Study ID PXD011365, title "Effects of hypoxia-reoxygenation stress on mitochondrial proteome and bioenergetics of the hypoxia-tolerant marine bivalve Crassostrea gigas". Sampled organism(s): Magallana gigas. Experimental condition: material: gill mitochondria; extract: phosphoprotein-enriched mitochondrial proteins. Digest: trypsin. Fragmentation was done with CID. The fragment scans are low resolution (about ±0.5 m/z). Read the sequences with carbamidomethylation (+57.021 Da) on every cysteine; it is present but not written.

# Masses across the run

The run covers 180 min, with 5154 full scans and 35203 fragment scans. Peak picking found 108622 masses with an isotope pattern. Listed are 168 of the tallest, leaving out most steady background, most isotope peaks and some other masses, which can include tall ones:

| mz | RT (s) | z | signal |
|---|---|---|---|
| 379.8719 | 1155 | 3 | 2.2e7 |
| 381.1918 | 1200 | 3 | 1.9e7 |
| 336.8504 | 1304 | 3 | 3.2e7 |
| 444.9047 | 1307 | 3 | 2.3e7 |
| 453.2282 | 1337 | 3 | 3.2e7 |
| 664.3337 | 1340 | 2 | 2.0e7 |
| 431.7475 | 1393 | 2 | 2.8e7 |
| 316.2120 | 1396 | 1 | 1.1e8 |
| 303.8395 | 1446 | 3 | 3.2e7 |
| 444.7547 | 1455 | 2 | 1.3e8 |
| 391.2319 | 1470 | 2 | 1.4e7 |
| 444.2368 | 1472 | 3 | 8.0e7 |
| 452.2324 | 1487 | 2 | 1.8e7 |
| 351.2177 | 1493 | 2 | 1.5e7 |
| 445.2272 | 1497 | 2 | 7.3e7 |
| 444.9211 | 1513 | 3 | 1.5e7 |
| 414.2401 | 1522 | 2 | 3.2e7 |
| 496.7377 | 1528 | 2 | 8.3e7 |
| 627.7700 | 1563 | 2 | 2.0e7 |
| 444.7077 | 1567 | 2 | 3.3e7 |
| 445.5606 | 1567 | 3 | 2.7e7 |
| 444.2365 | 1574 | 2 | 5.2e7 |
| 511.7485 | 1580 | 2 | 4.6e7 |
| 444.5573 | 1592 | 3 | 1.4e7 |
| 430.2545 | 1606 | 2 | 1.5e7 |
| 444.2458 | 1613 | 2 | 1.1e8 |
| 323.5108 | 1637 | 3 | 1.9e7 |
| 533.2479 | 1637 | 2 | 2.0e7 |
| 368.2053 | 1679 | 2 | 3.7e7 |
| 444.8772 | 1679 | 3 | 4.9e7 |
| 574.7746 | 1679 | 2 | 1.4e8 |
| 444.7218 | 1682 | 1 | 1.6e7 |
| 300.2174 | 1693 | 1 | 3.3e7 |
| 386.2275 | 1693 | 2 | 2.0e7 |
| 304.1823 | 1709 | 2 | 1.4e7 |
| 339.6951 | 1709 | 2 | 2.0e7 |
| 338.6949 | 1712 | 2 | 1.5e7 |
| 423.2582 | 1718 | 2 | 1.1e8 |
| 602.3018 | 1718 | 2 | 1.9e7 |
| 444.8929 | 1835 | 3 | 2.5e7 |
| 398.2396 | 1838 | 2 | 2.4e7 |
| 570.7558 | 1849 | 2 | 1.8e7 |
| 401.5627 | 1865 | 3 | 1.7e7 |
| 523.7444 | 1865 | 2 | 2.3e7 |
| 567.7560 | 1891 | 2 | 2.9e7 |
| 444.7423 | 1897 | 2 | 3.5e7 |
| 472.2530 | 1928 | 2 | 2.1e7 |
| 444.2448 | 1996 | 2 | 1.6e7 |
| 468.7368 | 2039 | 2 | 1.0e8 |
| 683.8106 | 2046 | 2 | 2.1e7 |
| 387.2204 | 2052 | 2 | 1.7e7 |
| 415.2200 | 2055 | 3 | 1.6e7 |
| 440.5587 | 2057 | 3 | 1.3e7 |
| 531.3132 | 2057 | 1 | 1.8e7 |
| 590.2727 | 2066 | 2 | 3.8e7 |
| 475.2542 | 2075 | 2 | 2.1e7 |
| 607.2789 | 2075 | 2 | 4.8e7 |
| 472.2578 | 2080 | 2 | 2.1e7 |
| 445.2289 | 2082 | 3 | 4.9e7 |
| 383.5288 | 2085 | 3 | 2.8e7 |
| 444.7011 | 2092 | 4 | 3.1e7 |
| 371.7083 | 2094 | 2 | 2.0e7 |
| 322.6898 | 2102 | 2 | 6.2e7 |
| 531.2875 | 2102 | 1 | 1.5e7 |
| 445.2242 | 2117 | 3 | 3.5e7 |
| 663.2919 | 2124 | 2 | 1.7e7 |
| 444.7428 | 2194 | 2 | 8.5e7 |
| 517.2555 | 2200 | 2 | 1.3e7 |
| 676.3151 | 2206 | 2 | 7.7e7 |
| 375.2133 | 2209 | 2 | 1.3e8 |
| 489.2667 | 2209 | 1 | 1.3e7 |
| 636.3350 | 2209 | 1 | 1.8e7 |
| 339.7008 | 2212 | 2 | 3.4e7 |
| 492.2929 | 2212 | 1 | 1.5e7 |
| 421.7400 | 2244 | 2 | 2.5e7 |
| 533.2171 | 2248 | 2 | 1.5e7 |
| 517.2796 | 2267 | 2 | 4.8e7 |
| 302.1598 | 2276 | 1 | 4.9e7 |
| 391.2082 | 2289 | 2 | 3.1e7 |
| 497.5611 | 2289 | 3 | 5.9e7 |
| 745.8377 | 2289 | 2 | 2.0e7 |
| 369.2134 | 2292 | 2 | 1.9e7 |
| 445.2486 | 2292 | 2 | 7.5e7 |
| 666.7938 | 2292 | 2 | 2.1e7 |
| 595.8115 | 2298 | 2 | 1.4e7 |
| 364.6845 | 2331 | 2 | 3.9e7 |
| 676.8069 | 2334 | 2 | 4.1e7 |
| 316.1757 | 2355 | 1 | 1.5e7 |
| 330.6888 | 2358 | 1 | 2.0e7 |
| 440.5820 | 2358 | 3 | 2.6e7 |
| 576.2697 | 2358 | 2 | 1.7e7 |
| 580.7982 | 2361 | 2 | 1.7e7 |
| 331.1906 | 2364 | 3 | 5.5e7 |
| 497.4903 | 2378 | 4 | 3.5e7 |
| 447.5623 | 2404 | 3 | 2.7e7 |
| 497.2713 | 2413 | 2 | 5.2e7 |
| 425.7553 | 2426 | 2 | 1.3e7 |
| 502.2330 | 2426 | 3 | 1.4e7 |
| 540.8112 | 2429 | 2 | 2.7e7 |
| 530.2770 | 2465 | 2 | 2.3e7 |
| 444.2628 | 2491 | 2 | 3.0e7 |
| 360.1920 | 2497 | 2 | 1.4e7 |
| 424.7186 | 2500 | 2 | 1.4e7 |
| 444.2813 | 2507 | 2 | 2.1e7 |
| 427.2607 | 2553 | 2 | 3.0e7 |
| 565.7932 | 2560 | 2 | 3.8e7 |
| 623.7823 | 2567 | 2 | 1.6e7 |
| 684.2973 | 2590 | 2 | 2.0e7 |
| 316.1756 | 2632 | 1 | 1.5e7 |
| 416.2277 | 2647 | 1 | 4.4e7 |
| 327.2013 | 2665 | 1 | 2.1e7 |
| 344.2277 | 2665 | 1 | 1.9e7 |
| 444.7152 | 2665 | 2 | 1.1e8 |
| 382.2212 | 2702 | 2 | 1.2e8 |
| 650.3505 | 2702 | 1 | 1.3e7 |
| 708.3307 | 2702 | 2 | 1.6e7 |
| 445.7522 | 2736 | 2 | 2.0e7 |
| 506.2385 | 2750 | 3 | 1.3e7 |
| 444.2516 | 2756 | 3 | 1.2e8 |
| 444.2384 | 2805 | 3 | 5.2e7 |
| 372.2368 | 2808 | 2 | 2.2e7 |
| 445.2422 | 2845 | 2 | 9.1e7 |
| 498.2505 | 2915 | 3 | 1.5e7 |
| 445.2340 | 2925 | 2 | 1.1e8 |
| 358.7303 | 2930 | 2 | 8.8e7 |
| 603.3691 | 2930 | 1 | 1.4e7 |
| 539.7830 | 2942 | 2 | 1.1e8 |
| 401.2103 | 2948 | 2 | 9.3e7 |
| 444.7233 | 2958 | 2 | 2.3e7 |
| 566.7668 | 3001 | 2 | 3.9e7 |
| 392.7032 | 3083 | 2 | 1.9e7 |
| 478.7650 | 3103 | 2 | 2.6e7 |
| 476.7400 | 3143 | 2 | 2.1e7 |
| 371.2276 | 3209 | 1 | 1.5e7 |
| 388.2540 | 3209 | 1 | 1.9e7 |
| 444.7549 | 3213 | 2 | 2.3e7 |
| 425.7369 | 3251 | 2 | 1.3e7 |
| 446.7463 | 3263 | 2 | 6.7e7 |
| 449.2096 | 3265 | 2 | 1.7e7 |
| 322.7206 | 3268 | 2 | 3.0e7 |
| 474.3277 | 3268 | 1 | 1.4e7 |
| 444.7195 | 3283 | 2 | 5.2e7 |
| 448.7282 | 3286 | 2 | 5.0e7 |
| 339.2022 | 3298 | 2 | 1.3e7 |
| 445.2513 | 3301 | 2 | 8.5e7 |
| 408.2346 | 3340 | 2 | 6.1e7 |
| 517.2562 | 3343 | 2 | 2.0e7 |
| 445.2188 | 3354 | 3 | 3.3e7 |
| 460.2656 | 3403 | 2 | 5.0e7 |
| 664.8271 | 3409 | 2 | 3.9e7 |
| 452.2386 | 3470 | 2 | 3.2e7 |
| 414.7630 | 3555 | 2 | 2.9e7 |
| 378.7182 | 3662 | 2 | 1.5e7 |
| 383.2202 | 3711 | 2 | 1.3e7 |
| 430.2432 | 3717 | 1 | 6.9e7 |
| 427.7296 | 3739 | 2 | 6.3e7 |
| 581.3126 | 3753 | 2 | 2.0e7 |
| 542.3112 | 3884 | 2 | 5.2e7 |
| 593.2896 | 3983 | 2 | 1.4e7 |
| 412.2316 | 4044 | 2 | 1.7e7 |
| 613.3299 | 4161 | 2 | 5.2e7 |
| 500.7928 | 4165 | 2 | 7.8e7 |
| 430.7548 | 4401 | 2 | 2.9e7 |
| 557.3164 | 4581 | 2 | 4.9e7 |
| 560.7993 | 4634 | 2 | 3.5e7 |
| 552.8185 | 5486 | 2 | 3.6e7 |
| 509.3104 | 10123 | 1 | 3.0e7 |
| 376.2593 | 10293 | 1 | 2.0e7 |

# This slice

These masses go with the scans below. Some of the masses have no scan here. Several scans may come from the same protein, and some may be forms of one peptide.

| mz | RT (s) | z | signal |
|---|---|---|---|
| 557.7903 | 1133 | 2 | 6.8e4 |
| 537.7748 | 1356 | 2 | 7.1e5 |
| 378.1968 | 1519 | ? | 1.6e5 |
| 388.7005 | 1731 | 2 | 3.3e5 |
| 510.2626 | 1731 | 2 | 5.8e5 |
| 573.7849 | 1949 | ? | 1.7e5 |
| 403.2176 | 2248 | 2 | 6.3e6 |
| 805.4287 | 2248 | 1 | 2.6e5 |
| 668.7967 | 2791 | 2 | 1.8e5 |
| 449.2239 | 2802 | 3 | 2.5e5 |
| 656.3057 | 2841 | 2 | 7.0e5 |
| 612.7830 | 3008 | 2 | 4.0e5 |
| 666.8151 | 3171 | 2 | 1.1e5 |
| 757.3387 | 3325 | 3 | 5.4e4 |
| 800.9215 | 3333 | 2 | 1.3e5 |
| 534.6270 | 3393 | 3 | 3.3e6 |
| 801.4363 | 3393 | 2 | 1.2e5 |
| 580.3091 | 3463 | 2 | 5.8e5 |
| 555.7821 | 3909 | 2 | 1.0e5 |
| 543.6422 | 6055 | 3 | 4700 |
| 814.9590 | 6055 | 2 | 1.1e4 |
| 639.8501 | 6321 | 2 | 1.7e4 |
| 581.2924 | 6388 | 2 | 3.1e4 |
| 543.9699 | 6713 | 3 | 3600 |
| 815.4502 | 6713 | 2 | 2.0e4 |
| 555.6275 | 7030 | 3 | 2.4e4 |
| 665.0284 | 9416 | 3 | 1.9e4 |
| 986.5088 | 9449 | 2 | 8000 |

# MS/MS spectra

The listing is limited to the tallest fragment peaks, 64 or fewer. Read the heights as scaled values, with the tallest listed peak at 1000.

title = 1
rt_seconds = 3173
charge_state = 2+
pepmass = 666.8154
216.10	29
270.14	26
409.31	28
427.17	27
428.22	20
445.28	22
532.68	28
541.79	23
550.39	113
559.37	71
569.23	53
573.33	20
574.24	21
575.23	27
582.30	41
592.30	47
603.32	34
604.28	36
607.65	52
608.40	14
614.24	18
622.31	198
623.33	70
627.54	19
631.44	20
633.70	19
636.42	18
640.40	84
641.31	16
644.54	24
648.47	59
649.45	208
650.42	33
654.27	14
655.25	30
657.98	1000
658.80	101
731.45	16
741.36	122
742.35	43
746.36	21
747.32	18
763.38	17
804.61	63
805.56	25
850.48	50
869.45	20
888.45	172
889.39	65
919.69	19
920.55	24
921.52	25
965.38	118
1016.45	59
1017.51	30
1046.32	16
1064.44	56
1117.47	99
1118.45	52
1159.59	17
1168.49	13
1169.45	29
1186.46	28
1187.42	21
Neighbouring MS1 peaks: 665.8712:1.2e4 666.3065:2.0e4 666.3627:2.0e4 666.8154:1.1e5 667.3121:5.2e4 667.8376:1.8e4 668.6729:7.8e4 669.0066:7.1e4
Peak labels: 409.31 (y3); 569.23 (y4); 640.40 (y5); 741.36 (y6); 888.45 (y7); 1016.45 (y8); 1117.47 (y9); 559.37 (y9++); 216.10 (b2); 445.28 (b4); 592.30 (b5); 1186.46 (b10); 622.31 (y5-H2O); 550.39 (y9-H2O++); 427.17 (b4-H2O); 574.24 (b5-H2O); 575.23 (b5-NH3); 746.36 (b7-H2O); 1168.49 (b10-H2O); 1169.45 (b10-NH3); 657.98 (precursor-H2O++); 641.31 (y5 13C); 742.35 (y6 13C); 889.39 (y7 13C); 1017.51 (y8 13C); 1118.45 (y9 13C); 1187.42 (b10 13C)
Top hit: TNTQFTACYVK
Confidence in the match: firm
Could also be: none found

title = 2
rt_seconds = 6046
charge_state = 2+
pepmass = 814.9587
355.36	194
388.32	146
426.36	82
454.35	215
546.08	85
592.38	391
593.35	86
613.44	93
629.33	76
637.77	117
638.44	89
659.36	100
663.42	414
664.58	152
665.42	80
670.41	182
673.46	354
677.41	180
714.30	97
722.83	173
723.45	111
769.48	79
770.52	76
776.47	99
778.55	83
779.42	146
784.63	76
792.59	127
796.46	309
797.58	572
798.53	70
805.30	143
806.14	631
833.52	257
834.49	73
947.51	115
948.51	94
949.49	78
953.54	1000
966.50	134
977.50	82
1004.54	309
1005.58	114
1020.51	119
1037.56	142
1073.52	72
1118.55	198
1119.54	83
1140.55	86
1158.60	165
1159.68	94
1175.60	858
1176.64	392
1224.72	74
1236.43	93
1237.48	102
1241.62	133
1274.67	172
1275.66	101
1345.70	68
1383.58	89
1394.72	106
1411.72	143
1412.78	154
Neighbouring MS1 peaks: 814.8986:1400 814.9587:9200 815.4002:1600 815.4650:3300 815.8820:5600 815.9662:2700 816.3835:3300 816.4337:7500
Peak labels: 388.32 (y4); 592.38 (y6); 663.42 (y7); 776.47 (y8); 833.52 (y9); 947.51 (y10); 1004.54 (y11); 1118.55 (y12); 1175.60 (y13); 1274.67 (y14); 637.77 (y14++); 1345.70 (y15); 673.46 (y15++); 722.83 (y16++); 355.36 (b4); 454.35 (b5); 796.46 (b9); 966.50 (b11); 1037.56 (b12); 1241.62 (b14); 1411.72 (b16); 1158.60 (y13-NH3); 1020.51 (b12-NH3); 1224.72 (b14-NH3); 1394.72 (b16-NH3); 426.36 (a5); 779.42 (b9-NH3 or y17++); 806.14 (precursor-H2O++); 593.35 (y6 13C); 664.58 (y7 13C); 834.49 (y9 13C); 1005.58 (y11 13C); 1119.54 (y12 13C); 1159.68 (y13-NH3 13C); 1176.64 (y13 13C); 1275.66 (y14 13C); 1412.78 (b16 13C)
Top hit: ALVAVGNGNGLAGFAVAK
Confidence in the match: firm
Could also be: none found

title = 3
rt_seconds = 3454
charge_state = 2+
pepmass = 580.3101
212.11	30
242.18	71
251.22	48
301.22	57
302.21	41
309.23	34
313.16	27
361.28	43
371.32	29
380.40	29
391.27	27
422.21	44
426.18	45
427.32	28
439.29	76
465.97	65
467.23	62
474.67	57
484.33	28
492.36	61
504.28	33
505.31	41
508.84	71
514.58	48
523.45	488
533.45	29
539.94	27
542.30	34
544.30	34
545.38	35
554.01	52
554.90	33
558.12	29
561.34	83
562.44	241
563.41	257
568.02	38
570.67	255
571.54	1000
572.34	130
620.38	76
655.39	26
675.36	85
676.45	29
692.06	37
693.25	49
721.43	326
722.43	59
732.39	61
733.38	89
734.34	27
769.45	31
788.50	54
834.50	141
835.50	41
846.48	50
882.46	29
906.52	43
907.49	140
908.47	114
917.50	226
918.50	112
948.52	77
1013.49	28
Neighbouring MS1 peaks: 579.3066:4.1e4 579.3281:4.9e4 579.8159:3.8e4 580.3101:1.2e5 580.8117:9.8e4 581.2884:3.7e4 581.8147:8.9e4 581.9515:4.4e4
Peak labels: 391.27 (y3); 492.36 (y4); 620.38 (y5); 721.43 (y6); 361.28 (y6++); 834.50 (y7); 948.52 (y8); 523.45 (y9++); 212.11 (b2); 439.29 (b4); 769.45 (b7); 1013.49 (b9); 242.18 (y2-H2O); 309.23 (b3-NH3); 422.21 (b4-NH3); 882.46 (b8-H2O); 571.54 (precursor-H2O++); 722.43 (y6 13C); 835.50 (y7 13C)
Top hit: NPNLTQTMLK
Confidence in the match: firm
Could also be: none found

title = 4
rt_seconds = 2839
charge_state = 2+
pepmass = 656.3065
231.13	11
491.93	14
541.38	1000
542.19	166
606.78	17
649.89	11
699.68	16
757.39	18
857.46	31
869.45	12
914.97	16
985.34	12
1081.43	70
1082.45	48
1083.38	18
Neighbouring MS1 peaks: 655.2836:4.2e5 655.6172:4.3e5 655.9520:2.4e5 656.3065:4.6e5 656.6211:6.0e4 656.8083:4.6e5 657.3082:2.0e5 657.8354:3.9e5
Peak labels: 1081.43 (y9); 541.38 (y9++); 1082.45 (y9 13C)
Top hit: VMPCYQGEVTK
Confidence in the match: tentative
Could also be: none found

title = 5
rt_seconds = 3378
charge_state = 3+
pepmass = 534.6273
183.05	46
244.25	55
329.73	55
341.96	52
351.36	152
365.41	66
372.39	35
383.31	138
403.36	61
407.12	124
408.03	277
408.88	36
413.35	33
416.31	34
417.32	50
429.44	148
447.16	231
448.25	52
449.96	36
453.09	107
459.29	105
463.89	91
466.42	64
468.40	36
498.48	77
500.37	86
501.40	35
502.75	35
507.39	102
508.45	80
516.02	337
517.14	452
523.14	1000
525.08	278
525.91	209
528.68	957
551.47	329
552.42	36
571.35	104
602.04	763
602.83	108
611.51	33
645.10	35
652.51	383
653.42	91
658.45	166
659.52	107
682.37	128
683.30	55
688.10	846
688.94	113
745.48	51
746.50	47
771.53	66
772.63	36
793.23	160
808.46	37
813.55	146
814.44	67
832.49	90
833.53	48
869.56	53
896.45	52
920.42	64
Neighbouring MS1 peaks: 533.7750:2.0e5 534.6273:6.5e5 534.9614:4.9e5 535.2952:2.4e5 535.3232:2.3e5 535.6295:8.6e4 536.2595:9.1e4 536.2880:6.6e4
Peak labels: 244.25 (y2); 372.39 (y3); 500.37 (y5); 571.35 (y6); 658.45 (y7); 329.73 (y7++); 771.53 (y8); 516.02 (y11++); 551.47 (y12++); 602.04 (y13++); 652.51 (y14++); 688.10 (y15++); 459.29 (y15+++); 416.31 (b9++); 383.31 (b4-NH3); 682.37 (b8-H2O); 407.12 (b9-H2O++); 463.89 (b10-H2O++); 429.44 (y4 or y14-H2O+++); 528.68 (precursor-H2O+++); 683.30 (b8-H2O 13C); 772.63 (y8 13C)
Top hit: QVATTAGAMLSAAGKPK
Confidence in the match: firm
Could also be: none found

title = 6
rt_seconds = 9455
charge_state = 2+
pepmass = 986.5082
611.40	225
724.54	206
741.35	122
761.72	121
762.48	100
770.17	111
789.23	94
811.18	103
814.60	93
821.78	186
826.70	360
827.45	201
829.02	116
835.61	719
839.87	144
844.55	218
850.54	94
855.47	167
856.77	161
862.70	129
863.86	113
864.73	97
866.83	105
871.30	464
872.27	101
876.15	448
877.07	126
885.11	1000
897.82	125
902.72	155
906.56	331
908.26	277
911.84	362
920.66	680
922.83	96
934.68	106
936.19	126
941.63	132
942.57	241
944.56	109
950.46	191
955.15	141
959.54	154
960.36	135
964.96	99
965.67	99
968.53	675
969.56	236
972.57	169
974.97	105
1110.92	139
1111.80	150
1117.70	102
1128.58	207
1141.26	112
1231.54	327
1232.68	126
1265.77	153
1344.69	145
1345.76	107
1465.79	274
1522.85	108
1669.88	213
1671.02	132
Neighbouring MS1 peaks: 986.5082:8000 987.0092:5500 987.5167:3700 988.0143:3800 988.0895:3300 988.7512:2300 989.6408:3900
Peak labels: 844.55 (y8); 1117.70 (y10); 1231.54 (y11); 1344.69 (y12); 741.35 (b7); 855.47 (b8); 1128.58 (b10); 1265.77 (b11); 1465.79 (b13); 1522.85 (b14); 1669.88 (b15); 835.61 (b15++); 885.11 (b16++); 920.66 (b17++); 611.40 (b6-NH3); 827.45 (a8 or y8-NH3); 1232.68 (y11 13C); 1345.76 (y12 13C)
Top hit: GPFLNVINCLHSLGFVAN
Confidence in the match: firm
Could also be: none found

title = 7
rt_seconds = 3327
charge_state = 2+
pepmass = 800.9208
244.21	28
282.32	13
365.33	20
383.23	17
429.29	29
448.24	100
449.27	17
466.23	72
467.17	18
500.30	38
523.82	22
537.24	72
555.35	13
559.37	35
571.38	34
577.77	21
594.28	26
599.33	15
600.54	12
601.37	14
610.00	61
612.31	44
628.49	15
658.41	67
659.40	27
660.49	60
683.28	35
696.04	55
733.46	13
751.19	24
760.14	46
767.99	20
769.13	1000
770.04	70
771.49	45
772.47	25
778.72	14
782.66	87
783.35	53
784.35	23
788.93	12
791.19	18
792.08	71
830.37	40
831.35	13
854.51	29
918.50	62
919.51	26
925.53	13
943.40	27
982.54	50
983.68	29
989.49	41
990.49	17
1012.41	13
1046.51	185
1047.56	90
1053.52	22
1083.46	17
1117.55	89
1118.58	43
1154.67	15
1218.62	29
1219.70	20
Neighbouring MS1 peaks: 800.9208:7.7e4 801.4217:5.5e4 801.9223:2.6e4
Compared with scan 5, the neutral mass is about 1.03 Da lighter. The peaks in common include scan 5's y2, y5, y6, y7 and y8.
Peak labels: 244.21 (y2); 429.29 (y4); 500.30 (y5); 571.38 (y6); 658.41 (y7); 771.49 (y8); 918.50 (y9); 989.49 (y10); 1046.51 (y11); 523.82 (y11++); 1117.55 (y12); 559.37 (y12++); 1218.62 (y13); 610.00 (y13++); 660.49 (y14++); 696.04 (y15++); 612.31 (b7); 683.28 (b8); 830.37 (b9); 943.40 (b10); 466.23 (b5-H2O); 537.24 (b6-H2O); 594.28 (b7-H2O); 1083.46 (b12-H2O); 792.08 (precursor-H2O++); 659.40 (y7 13C); 772.47 (y8 13C); 831.35 (b9 13C); 919.51 (y9 13C); 990.49 (y10 13C); 1047.56 (y11 13C); 1118.58 (y12 13C); 1219.70 (y13 13C)
Top hit: [-17.0265]-QVATTAGAM[+15.9949]LSAAGKPK
Confidence in the match: firm
Could also be: none found

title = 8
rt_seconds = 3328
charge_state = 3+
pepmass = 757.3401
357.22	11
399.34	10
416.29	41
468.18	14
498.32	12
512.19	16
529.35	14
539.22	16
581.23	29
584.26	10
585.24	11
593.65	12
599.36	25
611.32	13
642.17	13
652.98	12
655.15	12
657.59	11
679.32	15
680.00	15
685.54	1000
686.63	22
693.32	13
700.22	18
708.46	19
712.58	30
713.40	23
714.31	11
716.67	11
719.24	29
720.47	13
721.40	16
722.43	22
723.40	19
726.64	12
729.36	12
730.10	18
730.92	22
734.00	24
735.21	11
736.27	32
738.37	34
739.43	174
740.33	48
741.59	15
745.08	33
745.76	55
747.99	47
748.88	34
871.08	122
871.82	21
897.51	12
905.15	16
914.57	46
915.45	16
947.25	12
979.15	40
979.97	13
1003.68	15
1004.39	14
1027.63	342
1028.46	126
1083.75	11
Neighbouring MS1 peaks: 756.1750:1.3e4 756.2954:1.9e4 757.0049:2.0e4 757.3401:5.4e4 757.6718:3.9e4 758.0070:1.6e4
Peak labels: 871.08 (y15++); 581.23 (y15+++); 914.57 (y16++); 979.15 (y17++); 1027.63 (y18++); 685.54 (y18+++)
Top hit: NTPESPPTMTHEDENITEAR selected as M+1
Confidence in the match: firm
Could also be: none found

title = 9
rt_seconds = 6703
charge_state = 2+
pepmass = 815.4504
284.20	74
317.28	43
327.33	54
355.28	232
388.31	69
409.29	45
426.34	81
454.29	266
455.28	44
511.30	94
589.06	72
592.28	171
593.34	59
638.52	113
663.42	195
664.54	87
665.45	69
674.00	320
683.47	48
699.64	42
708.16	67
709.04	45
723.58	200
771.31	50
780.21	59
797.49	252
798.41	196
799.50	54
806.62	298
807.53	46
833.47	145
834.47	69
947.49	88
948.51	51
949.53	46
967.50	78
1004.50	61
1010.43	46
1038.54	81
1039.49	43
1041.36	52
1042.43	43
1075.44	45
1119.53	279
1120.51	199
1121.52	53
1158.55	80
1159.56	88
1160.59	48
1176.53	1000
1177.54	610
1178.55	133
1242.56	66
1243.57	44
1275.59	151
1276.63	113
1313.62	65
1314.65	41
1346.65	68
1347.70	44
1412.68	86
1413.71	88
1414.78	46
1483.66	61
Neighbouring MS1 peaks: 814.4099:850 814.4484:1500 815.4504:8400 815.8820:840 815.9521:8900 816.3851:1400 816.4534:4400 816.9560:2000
Relative to scan 2, this peptide measures about 0.98 Da heavier. The peaks in common include that scan's b4, b5, y4, y6, y7, y9, y10 and y11.
Peak labels: 317.28 (y3); 388.31 (y4); 592.28 (y6); 663.42 (y7); 833.47 (y9); 947.49 (y10); 1004.50 (y11); 1119.53 (y12); 1176.53 (y13); 1275.59 (y14); 638.52 (y14++); 1346.65 (y15); 674.00 (y15++); 723.58 (y16++); 284.20 (b3); 355.28 (b4); 454.29 (b5); 511.30 (b6); 683.47 (b8); 797.49 (b9); 967.50 (b11); 1038.54 (b12); 1242.56 (b14); 1313.62 (b15); 1412.68 (b16); 1483.66 (b17); 1158.55 (y13-H2O); 1159.56 (y13-NH3); 327.33 (a4); 426.34 (a5); 806.62 (precursor-H2O++); 455.28 (b5 13C); 593.34 (y6 13C); 664.54 (y7 13C); 834.47 (y9 13C); 948.51 (y10 13C); 1039.49 (b12 13C); 1120.51 (y12 13C); 1160.59 (y13-NH3 13C); 1177.54 (y13 13C); 1243.57 (b14 13C); 1276.63 (y14 13C); 1314.65 (b15 13C); 1347.70 (y15 13C); 1413.71 (b16 13C)
Top hit: ALVAVGN[+0.9840]GNGLAGFAVAK
Confidence in the match: good
Could also be: ALVAVGNGN[+0.9840]GLAGFAVAK (speculative)
Same sequence; the site is what is uncertain.

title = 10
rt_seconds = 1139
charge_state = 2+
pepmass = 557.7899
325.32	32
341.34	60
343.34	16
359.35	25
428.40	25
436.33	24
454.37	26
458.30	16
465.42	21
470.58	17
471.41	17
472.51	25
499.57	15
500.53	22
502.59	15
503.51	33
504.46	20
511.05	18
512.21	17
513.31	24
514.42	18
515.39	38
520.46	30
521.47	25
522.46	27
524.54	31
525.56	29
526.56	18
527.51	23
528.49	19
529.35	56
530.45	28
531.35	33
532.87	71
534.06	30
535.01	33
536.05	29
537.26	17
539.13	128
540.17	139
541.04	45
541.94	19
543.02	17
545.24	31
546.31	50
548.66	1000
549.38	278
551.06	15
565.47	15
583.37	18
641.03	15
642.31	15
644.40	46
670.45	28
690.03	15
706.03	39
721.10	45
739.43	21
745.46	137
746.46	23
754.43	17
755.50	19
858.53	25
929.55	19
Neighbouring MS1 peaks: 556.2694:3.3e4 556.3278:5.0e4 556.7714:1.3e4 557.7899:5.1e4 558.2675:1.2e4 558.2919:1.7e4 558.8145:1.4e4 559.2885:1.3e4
Peak labels: 341.34 (y3); 428.40 (y4); 515.39 (y5); 644.40 (y6); 745.46 (y7); 858.53 (y8); 454.37 (b5-NH3); 670.45 (b7-NH3); 548.66 (precursor-H2O++)
Top hit: QGAITESSPPK
Confidence in the match: firm
Could also be: none found

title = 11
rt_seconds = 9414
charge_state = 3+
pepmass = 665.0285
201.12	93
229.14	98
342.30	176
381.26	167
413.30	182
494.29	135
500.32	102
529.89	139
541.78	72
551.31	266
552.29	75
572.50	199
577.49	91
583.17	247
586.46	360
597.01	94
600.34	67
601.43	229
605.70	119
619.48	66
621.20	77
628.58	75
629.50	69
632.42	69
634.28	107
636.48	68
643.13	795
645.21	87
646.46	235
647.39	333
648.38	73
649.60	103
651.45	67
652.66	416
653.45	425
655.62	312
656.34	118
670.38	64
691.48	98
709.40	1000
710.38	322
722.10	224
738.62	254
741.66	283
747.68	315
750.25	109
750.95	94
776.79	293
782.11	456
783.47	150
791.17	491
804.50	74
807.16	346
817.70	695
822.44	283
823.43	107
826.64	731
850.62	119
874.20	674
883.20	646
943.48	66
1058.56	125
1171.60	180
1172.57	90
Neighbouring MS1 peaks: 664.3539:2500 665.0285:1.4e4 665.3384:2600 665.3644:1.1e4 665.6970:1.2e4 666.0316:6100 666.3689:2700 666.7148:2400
Peak labels: 381.26 (y3); 494.29 (y4); 551.31 (y5); 709.40 (y7); 822.44 (y8); 541.78 (y10++); 605.70 (y11++); 747.68 (y14++); 791.17 (y15++); 826.64 (y16++); 883.20 (y17++); 229.14 (b2); 342.30 (b3); 413.30 (b4); 500.32 (b5); 670.38 (b7); 783.47 (b8); 1058.56 (b10); 529.89 (b10++); 1171.60 (b11); 586.46 (b11++); 643.13 (b12++); 722.10 (b14++); 750.25 (b15++); 807.16 (b16++); 850.62 (b17++); 804.50 (y8-H2O); 597.01 (y11-H2O++); 738.62 (y14-H2O++); 577.49 (b11-H2O++); 741.66 (b15-H2O++); 201.12 (a2); 634.28 (y6-H2O or b12-H2O++); 552.29 (y5 13C); 710.38 (y7 13C); 823.43 (y8 13C); 1172.57 (b11 13C)
Top hit: DLLASGILQM[+15.9949]ILGTGISM[+15.9949]K
Confidence in the match: firm
Could also be: none found

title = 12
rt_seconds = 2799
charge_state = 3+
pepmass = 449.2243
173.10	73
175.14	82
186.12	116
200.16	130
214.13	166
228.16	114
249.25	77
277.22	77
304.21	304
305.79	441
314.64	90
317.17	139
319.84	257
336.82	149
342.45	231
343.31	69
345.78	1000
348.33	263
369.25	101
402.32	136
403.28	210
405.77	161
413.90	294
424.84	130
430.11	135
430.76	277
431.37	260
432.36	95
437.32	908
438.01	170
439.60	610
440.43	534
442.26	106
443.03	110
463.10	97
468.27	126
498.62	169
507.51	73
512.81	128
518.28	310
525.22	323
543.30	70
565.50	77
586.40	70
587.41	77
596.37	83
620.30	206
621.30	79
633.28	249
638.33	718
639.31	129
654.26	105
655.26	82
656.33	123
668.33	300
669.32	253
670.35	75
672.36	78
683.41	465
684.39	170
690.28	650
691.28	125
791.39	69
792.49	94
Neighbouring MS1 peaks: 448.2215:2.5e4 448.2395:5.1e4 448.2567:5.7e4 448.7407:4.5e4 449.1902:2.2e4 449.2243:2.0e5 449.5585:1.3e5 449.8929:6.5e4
Peak labels: 175.14 (y1); 304.21 (y2); 403.28 (y3); 518.28 (y4); 633.28 (y5); 317.17 (y5++); 690.28 (y6); 345.78 (y6++); 402.32 (y7++); 430.76 (y8++); 543.30 (b5); 656.33 (b6); 586.40 (b11++); 672.36 (y6-H2O); 468.27 (b4-H2O); 638.33 (b6-H2O); 319.84 (b6-H2O++); 405.77 (b8-H2O++); 512.81 (b10-H2O++); 639.31 (b6-H2O 13C); 691.28 (y6 13C)
Top hit: EKDIGIGDDVER
Confidence in the match: firm
Could also be: none found

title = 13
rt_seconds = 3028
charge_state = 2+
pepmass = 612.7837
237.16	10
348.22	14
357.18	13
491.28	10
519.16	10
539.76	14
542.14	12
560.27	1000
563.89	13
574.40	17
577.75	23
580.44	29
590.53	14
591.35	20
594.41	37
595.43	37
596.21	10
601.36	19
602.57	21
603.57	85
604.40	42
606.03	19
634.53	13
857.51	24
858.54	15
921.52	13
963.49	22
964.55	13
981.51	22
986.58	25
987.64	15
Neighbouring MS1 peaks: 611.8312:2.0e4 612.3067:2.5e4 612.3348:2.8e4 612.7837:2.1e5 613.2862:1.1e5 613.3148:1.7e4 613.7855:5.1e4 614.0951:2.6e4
Peak labels: no assignments
Top hit: unknown

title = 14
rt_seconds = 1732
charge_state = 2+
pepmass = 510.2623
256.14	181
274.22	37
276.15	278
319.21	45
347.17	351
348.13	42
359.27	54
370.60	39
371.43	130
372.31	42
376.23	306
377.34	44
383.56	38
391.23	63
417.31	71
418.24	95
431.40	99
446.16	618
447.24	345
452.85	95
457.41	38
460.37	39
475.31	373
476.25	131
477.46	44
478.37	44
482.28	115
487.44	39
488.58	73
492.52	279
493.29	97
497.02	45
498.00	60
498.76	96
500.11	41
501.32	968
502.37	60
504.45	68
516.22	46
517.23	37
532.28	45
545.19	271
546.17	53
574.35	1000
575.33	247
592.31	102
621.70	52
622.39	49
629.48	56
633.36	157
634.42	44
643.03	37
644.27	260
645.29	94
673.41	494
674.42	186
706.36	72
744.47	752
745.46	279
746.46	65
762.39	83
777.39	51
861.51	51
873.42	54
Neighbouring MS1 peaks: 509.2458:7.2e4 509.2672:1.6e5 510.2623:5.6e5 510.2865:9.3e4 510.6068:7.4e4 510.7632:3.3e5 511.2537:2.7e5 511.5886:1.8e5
Peak labels: 376.23 (y3); 475.31 (y4); 574.35 (y5); 673.41 (y6); 744.47 (y7); 452.85 (y8++); 276.15 (b2); 347.17 (b3); 446.16 (b4); 545.19 (b5); 644.27 (b6); 873.42 (b8); 359.27 (y3-NH3); 319.21 (a3); 501.32 (precursor-H2O++); 377.34 (y3 13C); 476.25 (y4 13C); 546.17 (b5 13C); 575.33 (y5 13C); 645.29 (b6 13C); 674.42 (y6 13C); 745.46 (y7 13C)
Top hit: DCAVVVTQK
Confidence in the match: firm
Could also be: none found

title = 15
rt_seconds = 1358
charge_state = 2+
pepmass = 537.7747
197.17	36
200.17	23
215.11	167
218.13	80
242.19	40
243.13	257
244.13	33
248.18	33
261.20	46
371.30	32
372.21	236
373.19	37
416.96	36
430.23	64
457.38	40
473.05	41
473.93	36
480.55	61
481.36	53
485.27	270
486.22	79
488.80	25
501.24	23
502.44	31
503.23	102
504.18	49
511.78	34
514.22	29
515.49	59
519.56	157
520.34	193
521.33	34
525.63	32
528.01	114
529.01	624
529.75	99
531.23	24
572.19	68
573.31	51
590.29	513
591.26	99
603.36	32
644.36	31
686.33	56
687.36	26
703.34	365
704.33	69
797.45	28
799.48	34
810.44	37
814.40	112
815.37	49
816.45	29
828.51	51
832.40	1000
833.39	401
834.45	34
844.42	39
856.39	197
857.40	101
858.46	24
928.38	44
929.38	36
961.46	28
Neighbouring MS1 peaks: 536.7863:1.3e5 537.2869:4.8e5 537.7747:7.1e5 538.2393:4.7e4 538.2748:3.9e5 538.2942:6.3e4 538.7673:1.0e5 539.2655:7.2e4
Peak labels: 261.20 (y2); 503.23 (y4); 590.29 (y5); 703.34 (y6); 832.40 (y7); 961.46 (y8); 243.13 (b2); 372.21 (b3); 485.27 (b4); 814.40 (b7); 928.38 (b8); 797.45 (b7-NH3); 215.11 (a2); 529.01 (precursor-H2O++); 529.75 (precursor-NH3++); 373.19 (b3 13C); 591.26 (y5 13C); 704.33 (y6 13C); 833.39 (y7 13C)
Top hit: LEELSNQNK
Confidence in the match: firm
Could also be: none found

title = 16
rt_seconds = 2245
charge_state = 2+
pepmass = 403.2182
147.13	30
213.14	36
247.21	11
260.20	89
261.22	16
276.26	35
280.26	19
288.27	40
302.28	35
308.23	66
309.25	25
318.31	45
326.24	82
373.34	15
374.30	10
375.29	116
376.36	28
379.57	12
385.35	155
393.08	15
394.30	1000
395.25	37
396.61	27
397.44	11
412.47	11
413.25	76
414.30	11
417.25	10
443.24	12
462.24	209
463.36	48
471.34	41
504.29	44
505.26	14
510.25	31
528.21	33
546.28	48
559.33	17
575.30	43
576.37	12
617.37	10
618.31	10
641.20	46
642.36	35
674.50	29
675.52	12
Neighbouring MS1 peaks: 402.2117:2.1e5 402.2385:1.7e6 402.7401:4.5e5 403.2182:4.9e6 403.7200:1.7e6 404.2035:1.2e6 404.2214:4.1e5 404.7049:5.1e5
Peak labels: 147.13 (y1); 260.20 (y2); 375.29 (y3); 462.24 (y4); 575.30 (y5); 288.27 (y5++); 546.28 (b5); 213.14 (b2-H2O); 326.24 (b3-H2O); 413.25 (b4-H2O); 528.21 (b5-H2O); 394.30 (precursor-H2O++); 376.36 (y3 13C); 414.30 (b4-H2O 13C); 463.36 (y4 13C); 576.37 (y5 13C)
Top hit: ETLSDIK
Confidence in the match: good
Could also be: none found

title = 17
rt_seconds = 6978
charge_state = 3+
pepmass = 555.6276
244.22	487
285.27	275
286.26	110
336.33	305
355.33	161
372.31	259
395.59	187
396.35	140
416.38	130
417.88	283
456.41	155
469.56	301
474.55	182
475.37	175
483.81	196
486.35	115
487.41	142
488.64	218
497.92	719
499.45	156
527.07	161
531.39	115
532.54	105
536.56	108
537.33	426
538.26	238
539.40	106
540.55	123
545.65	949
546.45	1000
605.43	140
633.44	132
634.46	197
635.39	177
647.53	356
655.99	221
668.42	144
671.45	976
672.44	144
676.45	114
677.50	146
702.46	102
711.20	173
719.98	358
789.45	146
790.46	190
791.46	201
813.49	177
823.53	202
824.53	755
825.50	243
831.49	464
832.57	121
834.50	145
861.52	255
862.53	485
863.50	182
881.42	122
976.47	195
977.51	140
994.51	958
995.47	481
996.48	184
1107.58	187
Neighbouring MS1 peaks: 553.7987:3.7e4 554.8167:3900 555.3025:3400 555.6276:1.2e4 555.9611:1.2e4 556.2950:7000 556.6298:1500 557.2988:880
Peak labels: 244.22 (y2); 372.31 (y3); 671.45 (y5); 336.33 (y5++); 834.50 (y6); 417.88 (y6++); 499.45 (y7++); 605.43 (y9++); 655.99 (y10++); 719.98 (y11++); 355.33 (b3); 456.41 (b4); 668.42 (b6); 831.49 (b7); 416.38 (b7++); 994.51 (b8); 497.92 (b8++); 1107.58 (b9); 647.53 (b10++); 813.49 (b7-H2O); 702.46 (b11-H2O++); 672.44 (y5 13C); 832.57 (b7 13C); 995.47 (b8 13C)
Top hit: ILQTPDYYLWQPK
Confidence in the match: firm
Could also be: none found

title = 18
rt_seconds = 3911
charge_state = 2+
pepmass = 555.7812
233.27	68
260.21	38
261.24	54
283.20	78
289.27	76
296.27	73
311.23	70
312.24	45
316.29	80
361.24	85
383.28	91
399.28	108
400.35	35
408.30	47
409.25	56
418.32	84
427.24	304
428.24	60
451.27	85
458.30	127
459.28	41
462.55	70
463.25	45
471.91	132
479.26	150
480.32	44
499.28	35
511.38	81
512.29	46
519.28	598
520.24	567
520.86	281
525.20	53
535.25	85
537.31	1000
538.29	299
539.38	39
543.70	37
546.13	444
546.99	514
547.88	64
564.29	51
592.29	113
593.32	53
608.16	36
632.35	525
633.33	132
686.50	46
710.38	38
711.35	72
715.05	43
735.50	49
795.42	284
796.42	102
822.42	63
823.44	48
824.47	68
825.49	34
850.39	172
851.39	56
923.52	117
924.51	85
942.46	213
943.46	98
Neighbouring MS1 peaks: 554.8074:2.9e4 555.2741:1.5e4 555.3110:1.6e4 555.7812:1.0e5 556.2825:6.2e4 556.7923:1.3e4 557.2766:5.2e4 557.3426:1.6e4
Peak labels: 289.27 (y2); 418.32 (y3); 519.28 (y4); 260.21 (y4++); 632.35 (y5); 795.42 (y6); 942.46 (y7); 471.91 (y7++); 316.29 (b3); 479.26 (b4); 592.29 (b5); 822.42 (b7); 511.38 (y8-H2O++); 451.27 (a4); 564.29 (a5); 546.99 (precursor-H2O++); 480.32 (b4 13C); 593.32 (b5 13C); 633.33 (y5 13C); 796.42 (y6 13C); 943.46 (y7 13C)
Top hit: APFYITENR
Confidence in the match: firm
Could also be: none found

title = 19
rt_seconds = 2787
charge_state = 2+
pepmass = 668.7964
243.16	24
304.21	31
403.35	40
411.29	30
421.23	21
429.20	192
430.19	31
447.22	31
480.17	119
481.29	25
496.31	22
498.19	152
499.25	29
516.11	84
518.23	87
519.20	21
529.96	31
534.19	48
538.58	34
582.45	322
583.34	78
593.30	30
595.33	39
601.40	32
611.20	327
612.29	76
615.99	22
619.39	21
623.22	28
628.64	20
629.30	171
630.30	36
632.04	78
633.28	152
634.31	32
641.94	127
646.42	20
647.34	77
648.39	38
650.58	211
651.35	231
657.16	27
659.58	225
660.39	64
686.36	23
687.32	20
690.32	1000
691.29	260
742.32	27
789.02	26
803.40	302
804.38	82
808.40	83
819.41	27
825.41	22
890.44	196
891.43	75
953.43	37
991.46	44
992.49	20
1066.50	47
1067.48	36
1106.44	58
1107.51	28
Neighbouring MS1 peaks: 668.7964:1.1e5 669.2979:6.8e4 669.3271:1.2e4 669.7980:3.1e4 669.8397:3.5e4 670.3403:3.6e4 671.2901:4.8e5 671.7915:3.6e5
Peak labels: 304.21 (y2); 403.35 (y3); 518.23 (y4); 633.28 (y5); 690.32 (y6); 803.40 (y7); 890.44 (y8); 991.46 (y9); 496.31 (y9++); 1106.44 (y10); 447.22 (b4); 534.19 (b5); 647.34 (b6); 819.41 (b8); 429.20 (b4-H2O); 516.11 (b5-H2O); 629.30 (b6-H2O); 686.36 (b7-H2O); 659.58 (precursor-H2O++); 519.20 (y4 13C); 630.30 (b6-H2O 13C); 634.31 (y5 13C); 648.39 (b6 13C); 691.29 (y6 13C); 804.38 (y7 13C); 891.43 (y8 13C); 992.49 (y9 13C); 1107.51 (y10 13C)
Top hit: ETDTSIGDDVER
Confidence in the match: firm
Could also be: none found

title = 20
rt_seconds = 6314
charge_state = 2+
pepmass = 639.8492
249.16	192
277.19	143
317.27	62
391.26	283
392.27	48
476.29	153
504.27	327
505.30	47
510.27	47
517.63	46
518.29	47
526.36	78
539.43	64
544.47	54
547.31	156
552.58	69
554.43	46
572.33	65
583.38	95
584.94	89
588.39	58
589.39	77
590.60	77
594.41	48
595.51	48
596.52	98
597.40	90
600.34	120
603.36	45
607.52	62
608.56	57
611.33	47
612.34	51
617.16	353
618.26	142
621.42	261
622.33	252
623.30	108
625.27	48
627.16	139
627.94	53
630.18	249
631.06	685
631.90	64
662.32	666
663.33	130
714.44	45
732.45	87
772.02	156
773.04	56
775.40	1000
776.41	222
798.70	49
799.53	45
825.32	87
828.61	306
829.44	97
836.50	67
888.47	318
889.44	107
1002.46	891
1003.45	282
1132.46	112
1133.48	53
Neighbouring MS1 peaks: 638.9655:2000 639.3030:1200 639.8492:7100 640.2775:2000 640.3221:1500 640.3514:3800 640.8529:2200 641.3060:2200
Peak labels: 317.27 (y3); 547.31 (y5); 662.32 (y6); 775.40 (y7); 888.47 (y8); 1002.46 (y9); 583.38 (y10++); 277.19 (b2); 391.26 (b3); 504.27 (b4); 732.45 (b6); 1132.46 (b10); 600.34 (b5-NH3); 714.44 (b6-H2O); 249.16 (a2); 476.29 (a4); 589.39 (a5); 631.06 (precursor-H2O++); 392.27 (b3 13C); 505.30 (b4 13C); 663.33 (y6 13C); 776.41 (y7 13C); 889.44 (y8 13C); 1003.45 (y9 13C); 1133.48 (b10 13C)
Top hit: LYNLLDTEGLK
Confidence in the match: firm
Could also be: none found

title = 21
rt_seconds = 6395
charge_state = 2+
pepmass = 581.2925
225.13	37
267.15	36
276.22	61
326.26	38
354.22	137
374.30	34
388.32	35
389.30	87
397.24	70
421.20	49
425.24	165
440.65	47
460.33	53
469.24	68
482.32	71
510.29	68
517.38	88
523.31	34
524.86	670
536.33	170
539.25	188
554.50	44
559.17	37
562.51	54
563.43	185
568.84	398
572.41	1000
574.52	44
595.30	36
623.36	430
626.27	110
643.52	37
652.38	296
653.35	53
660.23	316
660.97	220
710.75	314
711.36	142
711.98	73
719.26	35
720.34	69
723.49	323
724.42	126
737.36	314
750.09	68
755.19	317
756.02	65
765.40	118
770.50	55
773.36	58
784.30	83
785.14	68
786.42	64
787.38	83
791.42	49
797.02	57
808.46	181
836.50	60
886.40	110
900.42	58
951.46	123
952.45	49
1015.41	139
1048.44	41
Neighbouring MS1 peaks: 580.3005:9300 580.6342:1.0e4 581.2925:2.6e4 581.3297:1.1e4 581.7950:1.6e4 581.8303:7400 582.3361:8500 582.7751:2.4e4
Peak labels: 276.22 (y2); 389.30 (y3); 536.33 (y4); 623.36 (y5); 737.36 (y6); 808.46 (y7); 469.24 (y8++); 225.13 (b2); 354.22 (b3); 425.24 (b4); 539.25 (b5); 626.27 (b6); 773.36 (b7); 886.40 (b8); 1015.41 (b9); 720.34 (y6-NH3); 791.42 (y7-NH3); 326.26 (a3); 397.24 (a4); 572.41 (precursor-H2O++)
Top hit: [-17.0265]-QLEANSFLEK
Confidence in the match: firm
Could also be: none found

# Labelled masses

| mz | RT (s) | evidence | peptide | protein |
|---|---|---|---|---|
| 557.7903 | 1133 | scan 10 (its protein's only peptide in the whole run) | QGAITESSPPK | Protein numb (K1PY08) (rests on one peptide) |
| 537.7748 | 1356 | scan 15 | LEELSNQNK | Leucine-rich repeat flightless-interacting protein 2 (A0A8W8M3P2) |
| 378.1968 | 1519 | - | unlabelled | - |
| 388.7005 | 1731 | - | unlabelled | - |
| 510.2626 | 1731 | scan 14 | DCAVVVTQK | Proteasome subunit alpha type (A0A8W8I055) |
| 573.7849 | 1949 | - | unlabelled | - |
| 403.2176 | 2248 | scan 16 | ETLSDIK | Cytochrome b-c1 complex subunit 2, mitochondrial (A0A8W8MH45) |
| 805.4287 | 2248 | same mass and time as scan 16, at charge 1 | ETLSDIK | Cytochrome b-c1 complex subunit 2, mitochondrial (A0A8W8MH45) |
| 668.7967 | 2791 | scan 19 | ETDTSIGDDVER | a variant or close relative of Uncharacterized protein (A0A8W8MLN5) |
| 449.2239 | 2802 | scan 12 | EKDIGIGDDVER | Uncharacterized protein (A0A8W8MLN5) |
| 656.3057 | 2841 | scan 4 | VMPCYQGEVTK (uncertain) | Calponin-homology (CH) domain-containing protein (A0A8W8N8L9), if the peptide is right |
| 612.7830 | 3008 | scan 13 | unlabelled | - |
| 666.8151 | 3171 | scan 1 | TNTQFTACYVK | Uncharacterized protein (A0A8W8MLN5) |
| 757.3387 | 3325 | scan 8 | NTPESPPTMTHEDENITEAR selected as M+1 | Uncharacterized protein (A0A8W8MLN5) |
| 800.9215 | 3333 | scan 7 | [-17.0265]-QVATTAGAM[+15.9949]LSAAGKPK | Uncharacterized protein (K1PZT9) |
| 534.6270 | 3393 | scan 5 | QVATTAGAMLSAAGKPK | Uncharacterized protein (K1PZT9) |
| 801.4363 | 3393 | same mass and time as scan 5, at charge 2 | QVATTAGAMLSAAGKPK | Uncharacterized protein (K1PZT9) |
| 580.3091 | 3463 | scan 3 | NPNLTQTMLK | Uncharacterized protein (A0A8W8MLN5) |
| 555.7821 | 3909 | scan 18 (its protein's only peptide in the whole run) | APFYITENR | Tripartite motif-containing protein 2 (A0A8W8M4Q7) (rests on one peptide) |
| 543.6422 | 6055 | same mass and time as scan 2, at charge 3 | ALVAVGNGNGLAGFAVAK | Small ribosomal subunit protein uS5m (A0A8W8I424) |
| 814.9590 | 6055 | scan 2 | ALVAVGNGNGLAGFAVAK | Small ribosomal subunit protein uS5m (A0A8W8I424) |
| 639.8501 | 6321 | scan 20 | LYNLLDTEGLK | Uncharacterized protein (A0A8W8MLN5) |
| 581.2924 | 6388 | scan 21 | [-17.0265]-QLEANSFLEK | Proteasome subunit alpha type (A0A8W8I055) |
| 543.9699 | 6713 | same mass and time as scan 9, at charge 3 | ALVAVGN[+0.9840]GNGLAGFAVAK (site uncertain) | Small ribosomal subunit protein uS5m (A0A8W8I424) |
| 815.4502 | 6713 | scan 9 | ALVAVGN[+0.9840]GNGLAGFAVAK (site uncertain) | Small ribosomal subunit protein uS5m (A0A8W8I424) |
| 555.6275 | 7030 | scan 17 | ILQTPDYYLWQPK | Uncharacterized protein (K1PZT9) |
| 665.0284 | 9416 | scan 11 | DLLASGILQM[+15.9949]ILGTGISM[+15.9949]K | Cytochrome b-c1 complex subunit 2, mitochondrial (A0A8W8MH45) |
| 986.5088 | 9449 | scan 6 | GPFLNVINCLHSLGFVAN | Calponin-homology (CH) domain-containing protein (A0A8W8N8L9) |

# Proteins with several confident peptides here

- Scans 1, 3, 8, 12, 19 and 20: 6 peptides of Uncharacterized protein (A0A8W8MLN5, Magallana gigas) or of its close relatives.
- Scans 5, 7 and 17: 2 peptides of Uncharacterized protein (CGI_10024352, K1PZT9, Magallana gigas). These scans cover residues 5-21 and 37-49 of its 136 residues.
- Scans 11 and 16: 2 peptides of Cytochrome b-c1 complex subunit 2, mitochondrial (A0A8W8MH45, Magallana gigas). These scans cover residues 320-338 and 399-405 of its 484 residues.
- Scans 14 and 21: 2 peptides of Proteasome subunit alpha type (A0A8W8I055, Magallana gigas). These scans cover residues 46-54 and 172-181 of its 246 residues.